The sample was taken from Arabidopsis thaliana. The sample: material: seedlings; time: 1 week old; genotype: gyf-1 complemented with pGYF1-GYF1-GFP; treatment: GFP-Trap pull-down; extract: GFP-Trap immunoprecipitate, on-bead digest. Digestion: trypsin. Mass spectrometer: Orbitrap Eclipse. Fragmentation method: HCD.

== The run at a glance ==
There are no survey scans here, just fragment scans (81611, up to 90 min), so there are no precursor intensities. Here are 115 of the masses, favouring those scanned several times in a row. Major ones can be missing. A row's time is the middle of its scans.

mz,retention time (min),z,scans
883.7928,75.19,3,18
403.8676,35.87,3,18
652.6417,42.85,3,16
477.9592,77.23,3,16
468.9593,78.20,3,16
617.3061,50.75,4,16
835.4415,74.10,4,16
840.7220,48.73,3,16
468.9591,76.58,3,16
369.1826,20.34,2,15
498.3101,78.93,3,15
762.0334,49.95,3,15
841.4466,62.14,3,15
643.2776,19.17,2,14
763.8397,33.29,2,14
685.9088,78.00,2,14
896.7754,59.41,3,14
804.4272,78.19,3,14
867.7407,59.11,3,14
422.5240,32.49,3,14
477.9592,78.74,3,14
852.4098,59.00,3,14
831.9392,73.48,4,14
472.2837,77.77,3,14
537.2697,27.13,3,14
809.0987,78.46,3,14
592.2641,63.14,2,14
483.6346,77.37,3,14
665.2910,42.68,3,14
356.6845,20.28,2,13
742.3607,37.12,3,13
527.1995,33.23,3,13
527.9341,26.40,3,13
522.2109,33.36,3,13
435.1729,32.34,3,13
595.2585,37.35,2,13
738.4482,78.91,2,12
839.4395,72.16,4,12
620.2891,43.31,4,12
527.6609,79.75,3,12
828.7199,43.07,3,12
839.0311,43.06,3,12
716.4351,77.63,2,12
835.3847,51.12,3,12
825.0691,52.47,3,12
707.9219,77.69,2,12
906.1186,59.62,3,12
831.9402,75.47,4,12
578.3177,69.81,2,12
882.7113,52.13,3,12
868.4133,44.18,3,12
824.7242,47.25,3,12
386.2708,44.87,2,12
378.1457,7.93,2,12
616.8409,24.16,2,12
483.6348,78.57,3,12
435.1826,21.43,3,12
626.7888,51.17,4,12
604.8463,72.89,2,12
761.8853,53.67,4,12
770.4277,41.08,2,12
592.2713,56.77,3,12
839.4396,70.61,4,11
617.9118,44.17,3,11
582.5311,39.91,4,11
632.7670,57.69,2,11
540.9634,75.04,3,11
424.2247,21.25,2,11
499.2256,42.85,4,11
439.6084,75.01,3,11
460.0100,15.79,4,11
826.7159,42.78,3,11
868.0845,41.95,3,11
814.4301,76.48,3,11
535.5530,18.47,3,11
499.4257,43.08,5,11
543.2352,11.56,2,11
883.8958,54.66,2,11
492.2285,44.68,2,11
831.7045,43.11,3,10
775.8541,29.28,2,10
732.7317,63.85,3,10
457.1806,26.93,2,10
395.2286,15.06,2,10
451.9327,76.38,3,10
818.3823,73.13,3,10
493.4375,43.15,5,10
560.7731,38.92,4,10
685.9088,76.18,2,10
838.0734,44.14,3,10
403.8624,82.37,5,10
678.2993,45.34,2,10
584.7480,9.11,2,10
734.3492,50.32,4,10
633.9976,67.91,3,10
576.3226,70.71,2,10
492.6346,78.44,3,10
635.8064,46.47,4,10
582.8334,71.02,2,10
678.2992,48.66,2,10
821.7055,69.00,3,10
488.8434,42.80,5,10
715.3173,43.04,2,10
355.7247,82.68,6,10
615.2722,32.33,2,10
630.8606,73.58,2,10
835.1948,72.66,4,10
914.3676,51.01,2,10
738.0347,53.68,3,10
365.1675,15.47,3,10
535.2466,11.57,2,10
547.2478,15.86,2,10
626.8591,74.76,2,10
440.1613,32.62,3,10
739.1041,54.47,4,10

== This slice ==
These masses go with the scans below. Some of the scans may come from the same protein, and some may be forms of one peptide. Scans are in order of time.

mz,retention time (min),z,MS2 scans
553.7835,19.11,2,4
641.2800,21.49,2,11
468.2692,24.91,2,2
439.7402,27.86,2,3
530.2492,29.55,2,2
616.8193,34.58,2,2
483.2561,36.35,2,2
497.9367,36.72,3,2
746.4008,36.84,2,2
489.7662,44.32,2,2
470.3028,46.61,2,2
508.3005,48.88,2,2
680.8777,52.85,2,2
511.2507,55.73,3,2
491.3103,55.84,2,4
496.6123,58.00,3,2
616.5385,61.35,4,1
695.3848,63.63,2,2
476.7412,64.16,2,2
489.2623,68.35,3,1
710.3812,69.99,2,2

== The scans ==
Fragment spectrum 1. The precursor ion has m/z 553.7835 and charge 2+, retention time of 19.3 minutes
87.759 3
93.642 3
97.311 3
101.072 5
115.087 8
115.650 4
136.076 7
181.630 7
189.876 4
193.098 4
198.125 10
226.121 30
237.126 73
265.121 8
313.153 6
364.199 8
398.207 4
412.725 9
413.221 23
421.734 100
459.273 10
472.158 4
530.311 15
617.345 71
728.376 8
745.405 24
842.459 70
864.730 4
Assignments:
ion	m/z
Imm-Q	101.072
Imm-Y	136.076
internal PQ-CO	198.125
internal PQ	226.121
a2	237.126
b2	265.121
internal PQS	313.153
y7-H2O(2+)	364.199
y8-H2O(2+)	412.725
y8-NH3(2+)	413.221
y8(2+)	421.734
y4	459.273
y5	530.311
y6	617.345
y7-NH3	728.376
y7	745.405
y8	842.459
Match: TYPQSAGNIR
Match confidence: 0.99
Alternatives: -
From: Eukaryotic translation initiation factor 5A-2 (ELF5A-2, Q93VP3)

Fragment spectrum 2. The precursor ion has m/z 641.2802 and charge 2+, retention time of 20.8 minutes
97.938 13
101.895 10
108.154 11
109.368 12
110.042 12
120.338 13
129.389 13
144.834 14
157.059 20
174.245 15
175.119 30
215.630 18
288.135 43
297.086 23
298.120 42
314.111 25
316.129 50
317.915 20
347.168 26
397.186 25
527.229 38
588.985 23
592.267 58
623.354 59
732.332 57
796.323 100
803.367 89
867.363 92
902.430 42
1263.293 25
Assignments: none
Match: not identified

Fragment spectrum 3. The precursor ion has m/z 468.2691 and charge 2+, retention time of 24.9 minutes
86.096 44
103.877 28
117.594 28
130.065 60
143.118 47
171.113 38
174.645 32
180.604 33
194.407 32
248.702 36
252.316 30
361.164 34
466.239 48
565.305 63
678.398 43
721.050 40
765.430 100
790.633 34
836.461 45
Assignments:
ion	m/z
Imm-L/I	86.096
a2	143.118
b2	171.113
y3	466.239
y4	565.305
y5	678.398
y6	765.430
y7	836.461
Match: VASIVYQR
Match confidence: 0.99
Alternatives: -
From: Nudix hydrolase 11 (NUDT11, Q8LET2)

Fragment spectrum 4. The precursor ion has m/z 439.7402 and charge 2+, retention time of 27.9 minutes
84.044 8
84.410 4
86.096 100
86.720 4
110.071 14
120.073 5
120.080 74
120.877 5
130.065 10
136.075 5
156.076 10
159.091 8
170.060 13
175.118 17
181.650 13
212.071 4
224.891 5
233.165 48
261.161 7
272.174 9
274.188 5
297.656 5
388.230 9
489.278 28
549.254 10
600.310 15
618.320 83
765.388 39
Assignments:
ion	m/z
Imm-E-H2O	84.044
Imm-L/I	86.096
Imm-F	120.080
y1	175.118
a2	233.165
b2	261.161
y2	274.188
y3	388.230
y4	489.278
y5-H2O	600.310
y5	618.320
y6	765.388
Match: LFETNVR
Match confidence: 0.98
Alternatives: -
From: NEDD8-conjugating enzyme Ubc12 (RCE1, Q9SDY5)

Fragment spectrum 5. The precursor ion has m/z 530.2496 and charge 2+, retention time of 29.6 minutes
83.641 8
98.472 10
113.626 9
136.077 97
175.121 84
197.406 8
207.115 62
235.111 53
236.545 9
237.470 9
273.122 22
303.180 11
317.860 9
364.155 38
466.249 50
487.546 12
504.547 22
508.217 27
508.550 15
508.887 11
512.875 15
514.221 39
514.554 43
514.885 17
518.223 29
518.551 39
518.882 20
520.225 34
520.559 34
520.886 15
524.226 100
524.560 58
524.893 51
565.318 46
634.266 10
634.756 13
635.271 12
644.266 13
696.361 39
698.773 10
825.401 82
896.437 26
Assignments:
ion	m/z
Imm-Y	136.077
y1	175.121
a2	207.115
b2	235.111
y3	303.180
b3	364.155
y4	466.249
y5	565.318
y6	696.361
y7	825.401
y8	896.437
Match: YAEMVYAGR
Match confidence: 0.99
Alternatives: -
From: Argininosuccinate synthase, chloroplastic (At4g24830, Q9SZX3)

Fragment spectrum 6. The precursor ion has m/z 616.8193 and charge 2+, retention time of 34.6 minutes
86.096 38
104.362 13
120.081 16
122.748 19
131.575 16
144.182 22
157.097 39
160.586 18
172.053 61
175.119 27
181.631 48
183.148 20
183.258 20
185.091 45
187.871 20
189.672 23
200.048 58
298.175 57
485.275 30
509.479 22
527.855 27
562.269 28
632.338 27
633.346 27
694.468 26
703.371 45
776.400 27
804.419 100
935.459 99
Assignments:
ion	m/z
Imm-L/I	86.096
a2	157.097
y1	175.119
b2	185.091
b3	298.175
y6	632.338
y7	703.371
y8	804.419
y9	935.459
Match: SPIMTATDVAAR
Match confidence: 0.99
Alternatives: -
From: DEAD-box ATP-dependent RNA helicase 30 (RH30, Q8W4R3) (or a close relative)

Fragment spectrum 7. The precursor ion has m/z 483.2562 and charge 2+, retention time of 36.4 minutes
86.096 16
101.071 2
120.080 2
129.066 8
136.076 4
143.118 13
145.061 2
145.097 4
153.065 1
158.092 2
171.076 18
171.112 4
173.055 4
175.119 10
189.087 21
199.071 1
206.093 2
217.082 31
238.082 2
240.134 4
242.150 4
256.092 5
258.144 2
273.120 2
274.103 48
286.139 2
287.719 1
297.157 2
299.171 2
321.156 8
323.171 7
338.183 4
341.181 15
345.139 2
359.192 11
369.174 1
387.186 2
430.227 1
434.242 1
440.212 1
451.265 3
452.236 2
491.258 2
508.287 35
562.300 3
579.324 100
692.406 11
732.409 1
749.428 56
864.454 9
Assignments:
ion	m/z
Imm-L/I	86.096
internal AG-CO	101.071
internal AG	129.066
Imm-Y	136.076
internal GI-CO	143.118
internal DG-CO	145.061
y1-NH3	158.092
internal GI	171.112
internal DG	173.055
y1	175.119
a2	189.087
b2-H2O	199.071
b2	217.082
internal GIA	242.150
b3-H2O	256.092
b3	274.103
internal DGI	286.139
internal GIAG	299.171
y2-NH3	321.156
y2	338.183
a4	359.192
b4-H2O	369.174
b4	387.186
y3-NH3	434.242
b5-H2O	440.212
y3	451.265
y4-NH3	491.258
y4	508.287
y5-NH3	562.300
y5	579.324
y6	692.406
y7-NH3	732.409
y7	749.428
y8	864.454
Match: TDGIAGLYR
Match confidence: 0.99
Alternatives: -
From: ADP,ATP carrier protein 1, mitochondrial (AAC1, P31167)

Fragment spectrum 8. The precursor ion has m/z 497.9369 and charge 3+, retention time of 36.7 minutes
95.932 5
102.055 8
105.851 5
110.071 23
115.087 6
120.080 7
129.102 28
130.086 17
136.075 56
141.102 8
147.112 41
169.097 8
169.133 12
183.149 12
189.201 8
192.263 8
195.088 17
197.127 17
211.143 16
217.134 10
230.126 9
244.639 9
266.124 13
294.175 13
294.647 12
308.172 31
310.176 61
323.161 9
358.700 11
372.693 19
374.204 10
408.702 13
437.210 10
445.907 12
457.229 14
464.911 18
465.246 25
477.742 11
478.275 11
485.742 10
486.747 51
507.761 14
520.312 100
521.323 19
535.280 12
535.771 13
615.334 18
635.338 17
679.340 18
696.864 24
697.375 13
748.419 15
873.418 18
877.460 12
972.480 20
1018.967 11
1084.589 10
Assignments:
ion	m/z
Imm-E	102.055
Imm-H	110.071
a2	129.102
y1-NH3	130.086
Imm-Y	136.075
y1	147.112
internal PL-CO	183.149
internal GH	195.088
internal PL	211.143
internal GHA	266.124
b6(2+)	308.172
y2	310.176
b7(2+)	372.693
internal PLY	374.204
y11(3+)	445.907
y12(3+)	464.911
y12(3+) iso1	465.246
b9-H2O(2+)	477.742
b5	478.275
b9(2+)	486.747
y8(2+)	507.761
y4	520.312
b10(2+)	535.280
b6	615.334
y5	635.338
y12(2+)	696.864
y6	748.419
y7	877.460
b9	972.480
Match: VGHALHELDPLYK
Match confidence: 0.99
Alternatives: -
From: Phytanoyl-CoA dioxygenase (PAHX, Q9ZVF6)

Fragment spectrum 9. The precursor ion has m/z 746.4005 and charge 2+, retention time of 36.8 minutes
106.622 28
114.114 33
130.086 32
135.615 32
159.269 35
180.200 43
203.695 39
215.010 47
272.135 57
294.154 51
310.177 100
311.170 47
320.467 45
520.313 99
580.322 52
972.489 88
Same neutral mass as scan 8, in a different charge state and at about the same time. The peaks in common include scan 8's b9, y2 and y4.
Assignments:
ion	m/z
y1-NH3	130.086
b3	294.154
y2	310.177
y4	520.313
b9	972.489
Match: VGHALHELDPLYK
Match confidence: 0.90
Alternatives: -
From: Phytanoyl-CoA dioxygenase (PAHX, Q9ZVF6)

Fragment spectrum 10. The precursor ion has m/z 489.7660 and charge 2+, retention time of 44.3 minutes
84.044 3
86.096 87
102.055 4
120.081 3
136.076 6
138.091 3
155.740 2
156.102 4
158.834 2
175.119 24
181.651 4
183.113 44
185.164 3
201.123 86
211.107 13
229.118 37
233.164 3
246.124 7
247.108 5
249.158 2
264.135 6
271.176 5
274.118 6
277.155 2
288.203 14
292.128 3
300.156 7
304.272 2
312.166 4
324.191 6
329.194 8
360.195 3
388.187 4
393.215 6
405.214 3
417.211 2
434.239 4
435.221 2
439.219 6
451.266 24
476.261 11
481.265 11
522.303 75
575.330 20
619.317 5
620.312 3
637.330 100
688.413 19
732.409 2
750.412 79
Assignments:
ion	m/z
Imm-E-H2O	84.044
Imm-L/I	86.096
a1	102.055
Imm-Y	136.076
y1	175.119
a2	201.123
b2-H2O	211.107
b2	229.118
internal YL-CO	249.158
y2-NH3	271.176
internal YL	277.155
y2	288.203
internal LDA	300.156
b3-H2O	324.191
y3-NH3	434.239
b4-H2O	439.219
y3	451.266
y4	522.303
y5-H2O	619.317
y5	637.330
y6-H2O	732.409
y6	750.412
Match: EVLDAYLR
Match confidence: 0.99
Alternatives: -
From: Geranylgeranyl diphosphate reductase, chloroplastic (CHLP, Q9CA67)
Apparently also in the isolation window: QYIVFPGR (2+, m/z 490.27): b2 292.128, y3 329.194, b3 405.214, y4 476.261, y5 575.330, y6 688.413

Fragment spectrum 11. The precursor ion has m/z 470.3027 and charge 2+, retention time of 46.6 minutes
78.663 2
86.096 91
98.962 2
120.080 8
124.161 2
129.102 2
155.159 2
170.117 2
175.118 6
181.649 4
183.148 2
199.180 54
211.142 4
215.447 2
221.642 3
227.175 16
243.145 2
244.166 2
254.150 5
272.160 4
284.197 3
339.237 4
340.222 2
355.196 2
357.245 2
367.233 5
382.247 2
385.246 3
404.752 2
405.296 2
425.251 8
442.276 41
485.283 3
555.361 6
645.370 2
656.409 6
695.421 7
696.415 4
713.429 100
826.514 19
Assignments:
ion	m/z
Imm-L/I	86.096
y1	175.118
internal IP-CO	183.148
a2	199.180
internal IP	211.142
y4(2+)	221.642
b2	227.175
internal LGT-H2O	254.150
internal LGT	272.160
b3	284.197
b4-H2O	367.233
b4	385.246
y8-H2O(2+)	404.752
y4-NH3	425.251
y4	442.276
y5	555.361
y6	656.409
y7-H2O	695.421
y7	713.429
y8	826.514
Match: ILGTIPLGR
Match confidence: 0.99
Alternatives: -
From: 3-oxoacyl-[acyl-carrier-protein] reductase, chloroplastic (At1g24360, P33207)

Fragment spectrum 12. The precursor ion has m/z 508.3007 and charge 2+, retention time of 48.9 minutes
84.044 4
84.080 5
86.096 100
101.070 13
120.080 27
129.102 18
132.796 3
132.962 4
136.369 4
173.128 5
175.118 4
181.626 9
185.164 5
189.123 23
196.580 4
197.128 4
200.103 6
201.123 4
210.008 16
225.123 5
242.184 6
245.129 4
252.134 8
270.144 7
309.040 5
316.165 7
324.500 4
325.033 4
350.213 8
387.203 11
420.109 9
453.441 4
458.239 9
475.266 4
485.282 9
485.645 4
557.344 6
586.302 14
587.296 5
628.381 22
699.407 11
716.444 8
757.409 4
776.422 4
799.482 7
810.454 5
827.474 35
Assignments:
ion	m/z
Imm-Q-NH3	84.044
Imm-K-NH3	84.080
Imm-L/I	86.096
Imm-Q	101.070
Imm-F	120.080
y2	189.123
internal AQ	200.103
b2	242.184
internal PF	245.129
internal PFA	316.165
b7(2+)	350.213
internal PFAA	387.203
internal PFAAA	458.239
b5	557.344
b6	628.381
b7	699.407
a8	799.482
b8-NH3	810.454
b8	827.474
Match: KLPFAAAQIG
Match confidence: 0.98
Alternatives: -
From: Glycine--tRNA ligase, mitochondrial 1 (At1g29880, O23627)

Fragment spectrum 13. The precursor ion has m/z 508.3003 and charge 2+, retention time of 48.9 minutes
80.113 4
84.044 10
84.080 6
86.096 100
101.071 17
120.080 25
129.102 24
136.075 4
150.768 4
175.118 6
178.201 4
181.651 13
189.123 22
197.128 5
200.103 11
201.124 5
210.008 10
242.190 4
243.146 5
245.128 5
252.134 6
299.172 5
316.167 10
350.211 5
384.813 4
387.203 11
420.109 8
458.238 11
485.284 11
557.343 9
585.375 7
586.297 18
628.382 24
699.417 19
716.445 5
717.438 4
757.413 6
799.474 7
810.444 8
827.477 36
The same precursor as scan 12 and at about the same time. Recurring here: scan 12's b2, b5, b6, b7, b7(2+), b8 and y2.
Assignments:
ion	m/z
Imm-Q-NH3	84.044
Imm-K-NH3	84.080
Imm-L/I	86.096
Imm-Q	101.071
Imm-F	120.080
y2	189.123
internal AQ	200.103
b2	242.190
internal PF	245.128
y3-H2O	299.172
internal PFA	316.167
b7(2+)	350.211
internal PFAA	387.203
internal PFAAA	458.238
b5	557.343
internal PFAAAQ	586.297
b6	628.382
b7	699.417
b8-NH3	810.444
b8	827.477
Match: KLPFAAAQIG
Match confidence: 0.99
Alternatives: -
From: Glycine--tRNA ligase, mitochondrial 1 (At1g29880, O23627)

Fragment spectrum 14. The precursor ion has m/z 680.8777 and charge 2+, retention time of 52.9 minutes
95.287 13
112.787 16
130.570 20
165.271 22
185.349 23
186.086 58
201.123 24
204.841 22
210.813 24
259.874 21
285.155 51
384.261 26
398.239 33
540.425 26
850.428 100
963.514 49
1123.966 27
Assignments:
ion	m/z
b2	186.086
b3	285.155
b4	398.239
y8	850.428
y9	963.514
Match: ANVILPASAFTEK
Match confidence: 0.90
Alternatives: -
From: NADH dehydrogenase [ubiquinone] iron-sulfur protein 1, mitochondrial (EMB1467, Q9FGI6)

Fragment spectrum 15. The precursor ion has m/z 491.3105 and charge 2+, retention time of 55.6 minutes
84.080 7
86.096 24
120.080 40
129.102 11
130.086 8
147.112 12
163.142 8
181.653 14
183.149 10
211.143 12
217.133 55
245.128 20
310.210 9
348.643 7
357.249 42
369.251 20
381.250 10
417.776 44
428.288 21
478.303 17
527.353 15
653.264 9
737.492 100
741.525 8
Assignments:
ion	m/z
Imm-K-NH3	84.080
Imm-L/I	86.096
Imm-F	120.080
y1-H2O	129.102
y1-NH3	130.086
y1	147.112
internal PL-CO	183.149
internal PL	211.143
a2	217.133
b2	245.128
internal PLV	310.210
y3	357.249
y7(2+)	369.251
internal PLVA	381.250
y8(2+)	417.776
y4	428.288
internal PPLVA	478.303
y5	527.353
y7	737.492
Match: FPPLVAPIK
Match confidence: 0.99
Alternatives: -
From: Glycine--tRNA ligase, mitochondrial 1 (At1g29880, O23627)

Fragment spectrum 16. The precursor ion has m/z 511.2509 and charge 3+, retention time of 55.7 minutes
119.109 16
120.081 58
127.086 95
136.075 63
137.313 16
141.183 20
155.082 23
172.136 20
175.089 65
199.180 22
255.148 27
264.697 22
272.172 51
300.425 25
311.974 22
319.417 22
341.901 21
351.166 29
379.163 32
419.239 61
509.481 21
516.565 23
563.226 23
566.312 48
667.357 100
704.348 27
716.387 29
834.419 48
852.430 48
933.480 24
Assignments:
ion	m/z
Imm-F	120.081
Imm-Y	136.075
a2	175.089
y2-NH3	255.148
y2	272.172
internal TGGY	379.163
y3	419.239
b6-H2O	563.226
y4	566.312
y5	667.357
y7-H2O	834.419
y7	852.430
y8-H2O	933.480
Match: AMTGGYVGQTFFPR
Match confidence: 0.90
Alternatives: -
From: NEDD8-conjugating enzyme Ubc12 (RCE1, Q9SDY5)

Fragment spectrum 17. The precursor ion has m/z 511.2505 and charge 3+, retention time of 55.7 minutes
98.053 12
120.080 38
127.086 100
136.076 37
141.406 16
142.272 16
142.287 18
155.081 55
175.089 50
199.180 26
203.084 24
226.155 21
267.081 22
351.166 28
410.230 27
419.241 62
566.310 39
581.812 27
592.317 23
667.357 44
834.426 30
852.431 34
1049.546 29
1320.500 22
Same precursor as scan 16 and at about the same time. Recurring here: that scan's y3, y4, y5 and y7.
Assignments:
ion	m/z
Imm-F	120.080
Imm-Y	136.076
a2	175.089
b2	203.084
y3	419.241
y4	566.310
y5	667.357
y7-H2O	834.426
y7	852.431
Match: AMTGGYVGQTFFPR
Match confidence: 0.90
Alternatives: -
From: NEDD8-conjugating enzyme Ubc12 (RCE1, Q9SDY5)

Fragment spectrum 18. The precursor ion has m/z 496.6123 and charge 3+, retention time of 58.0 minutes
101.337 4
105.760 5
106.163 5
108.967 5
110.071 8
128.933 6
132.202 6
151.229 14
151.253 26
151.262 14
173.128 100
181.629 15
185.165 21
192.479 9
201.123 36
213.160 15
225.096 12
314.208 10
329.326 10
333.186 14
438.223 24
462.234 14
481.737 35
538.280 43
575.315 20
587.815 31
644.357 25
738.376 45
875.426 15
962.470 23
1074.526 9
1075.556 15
Assignments:
ion	m/z
Imm-H	110.071
a2	173.128
internal IV-CO	185.165
b2	201.123
internal IV	213.160
internal SH	225.096
b3	314.208
y3	333.186
y7(2+)	438.223
y4	462.234
y8(2+)	481.737
y9(2+)	538.280
y5	575.315
y10(2+)	587.815
y11(2+)	644.357
y6	738.376
y7	875.426
y8	962.470
y9	1075.556
Match: SLIVLSHYLETGR
Match confidence: 0.99
Alternatives: -
From: Eukaryotic translation initiation factor 3 subunit K (TIF3K1, Q9SZA3)

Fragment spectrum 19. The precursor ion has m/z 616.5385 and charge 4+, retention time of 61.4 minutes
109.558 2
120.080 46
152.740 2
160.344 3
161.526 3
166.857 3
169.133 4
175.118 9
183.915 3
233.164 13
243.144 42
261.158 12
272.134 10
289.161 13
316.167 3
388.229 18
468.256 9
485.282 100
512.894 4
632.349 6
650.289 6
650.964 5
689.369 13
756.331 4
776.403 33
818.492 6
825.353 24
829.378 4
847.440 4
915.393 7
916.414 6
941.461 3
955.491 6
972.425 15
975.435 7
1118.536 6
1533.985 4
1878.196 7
Assignments: none
Match: unidentified

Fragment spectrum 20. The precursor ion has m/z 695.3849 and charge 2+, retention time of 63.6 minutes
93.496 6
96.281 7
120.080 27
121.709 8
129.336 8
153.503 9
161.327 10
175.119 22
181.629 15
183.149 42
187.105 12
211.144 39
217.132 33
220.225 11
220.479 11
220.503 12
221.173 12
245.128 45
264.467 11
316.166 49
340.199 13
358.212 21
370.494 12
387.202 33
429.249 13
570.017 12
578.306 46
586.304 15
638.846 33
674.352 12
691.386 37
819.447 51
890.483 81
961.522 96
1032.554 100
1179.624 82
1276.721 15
Assignments:
ion	m/z
Imm-F	120.080
y1	175.119
a2	183.149
b2	211.144
internal PF-CO	217.132
internal PF	245.128
internal PFA	316.166
b3-H2O	340.199
b3	358.212
internal PFAA	387.202
b4	429.249
y5	578.306
y12(2+)	638.846
y6	691.386
y7	819.447
y8	890.483
y9	961.522
y10	1032.554
y11	1179.624
Match: LPFAAAQIGQAFR
Match confidence: 0.99
Alternatives: -
From: Glycine--tRNA ligase, mitochondrial 1 (At1g29880, O23627)

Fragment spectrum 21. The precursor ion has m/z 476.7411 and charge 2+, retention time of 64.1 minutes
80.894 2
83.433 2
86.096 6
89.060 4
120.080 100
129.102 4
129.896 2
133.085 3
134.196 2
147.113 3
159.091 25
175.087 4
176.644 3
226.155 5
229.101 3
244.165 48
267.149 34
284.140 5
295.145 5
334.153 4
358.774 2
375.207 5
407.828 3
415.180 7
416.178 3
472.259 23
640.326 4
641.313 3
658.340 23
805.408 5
Assignments:
ion	m/z
Imm-F	120.080
y1-H2O	129.102
y1	147.113
Imm-W	159.091
y2-H2O	226.155
internal PM	229.101
y2	244.165
a2	267.149
internal WP	284.140
b2	295.145
internal FW	334.153
y3	375.207
internal WPM	415.180
y4	472.259
y5-NH3	641.313
y5	658.340
y6	805.408
Match: FFWPMPK
Match confidence: 0.99
Alternatives: -
From: Proline-rich protein 4 (PRP4, Q9T0I5)

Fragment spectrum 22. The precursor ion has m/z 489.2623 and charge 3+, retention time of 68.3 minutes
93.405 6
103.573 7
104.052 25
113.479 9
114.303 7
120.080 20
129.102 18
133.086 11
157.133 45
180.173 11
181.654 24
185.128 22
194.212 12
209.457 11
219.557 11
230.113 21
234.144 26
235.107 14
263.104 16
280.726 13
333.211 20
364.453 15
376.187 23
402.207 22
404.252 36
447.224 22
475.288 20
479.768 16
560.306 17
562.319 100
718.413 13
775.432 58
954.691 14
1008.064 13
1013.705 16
Assignments:
ion	m/z
Imm-M	104.052
Imm-F	120.080
y1-H2O	129.102
a2	157.133
b2	185.128
internal SAA	230.113
y2	234.144
internal DF-CO	235.107
internal DF	263.104
y3	333.211
internal LDF	376.187
y4	404.252
b4	447.224
y5	475.288
b5	560.306
y6	562.319
y8	718.413
y9	775.432
Match: ALDFLMGGVSAAVSK
Match confidence: 0.99
Alternatives: -
From: ADP,ATP carrier protein 1, mitochondrial (AAC1, P31167)

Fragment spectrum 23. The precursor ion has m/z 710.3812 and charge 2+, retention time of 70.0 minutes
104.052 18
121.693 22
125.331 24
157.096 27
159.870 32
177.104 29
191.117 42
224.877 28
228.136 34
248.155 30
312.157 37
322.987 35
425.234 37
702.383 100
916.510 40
Assignments:
ion	m/z
Imm-M	104.052
b2	157.096
b3	228.136
internal PVD	312.157
y6	702.383
y8	916.510
Match: GVAFETIPVDLMK
Match confidence: 0.90
Alternatives: -
From: Glutathione S-transferase F9 (GSTF9, O80852)

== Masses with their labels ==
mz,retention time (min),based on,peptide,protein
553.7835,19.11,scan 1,TYPQSAGNIR,ELF5A-2
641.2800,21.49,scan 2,unassigned,-
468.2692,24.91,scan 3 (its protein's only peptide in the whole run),VASIVYQR,NUDT11 (rests on one peptide)
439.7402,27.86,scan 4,LFETNVR,RCE1
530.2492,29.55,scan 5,YAEMVYAGR,At4g24830
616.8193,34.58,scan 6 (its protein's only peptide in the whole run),SPIMTATDVAAR,RH30 (or a close relative) (rests on one peptide)
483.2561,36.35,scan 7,TDGIAGLYR,AAC1
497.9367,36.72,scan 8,VGHALHELDPLYK,PAHX
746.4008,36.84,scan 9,VGHALHELDPLYK,PAHX
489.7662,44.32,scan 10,EVLDAYLR,CHLP
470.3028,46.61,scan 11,ILGTIPLGR,At1g24360
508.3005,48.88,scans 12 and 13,KLPFAAAQIG,At1g29880
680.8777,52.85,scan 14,ANVILPASAFTEK,EMB1467
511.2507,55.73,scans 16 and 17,AMTGGYVGQTFFPR,RCE1
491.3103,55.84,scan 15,FPPLVAPIK,At1g29880
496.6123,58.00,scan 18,SLIVLSHYLETGR,TIF3K1
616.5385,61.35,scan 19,unassigned,-
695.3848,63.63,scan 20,LPFAAAQIGQAFR,At1g29880
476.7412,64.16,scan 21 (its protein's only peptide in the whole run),FFWPMPK,PRP4 (rests on one peptide)
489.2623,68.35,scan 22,ALDFLMGGVSAAVSK,AAC1
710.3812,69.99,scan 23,GVAFETIPVDLMK,GSTF9

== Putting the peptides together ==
- Scans 4, 16 and 17: 2 peptides of NEDD8-conjugating enzyme Ubc12 (RCE1, Q9SDY5). These scans cover residues 161-167 and 169-182 of its 184 residues.
- Scans 7 and 22: 2 peptides of ADP,ATP carrier protein 1, mitochondrial (AAC1, P31167). These scans cover residues 81-95 and 242-250 of its 381 residues.
- Scans 12, 13, 15 and 20: 3 peptides of Glycine--tRNA ligase, mitochondrial 1 (At1g29880, O23627). These scans cover residues 315-328 and 609-617 of its 729 residues.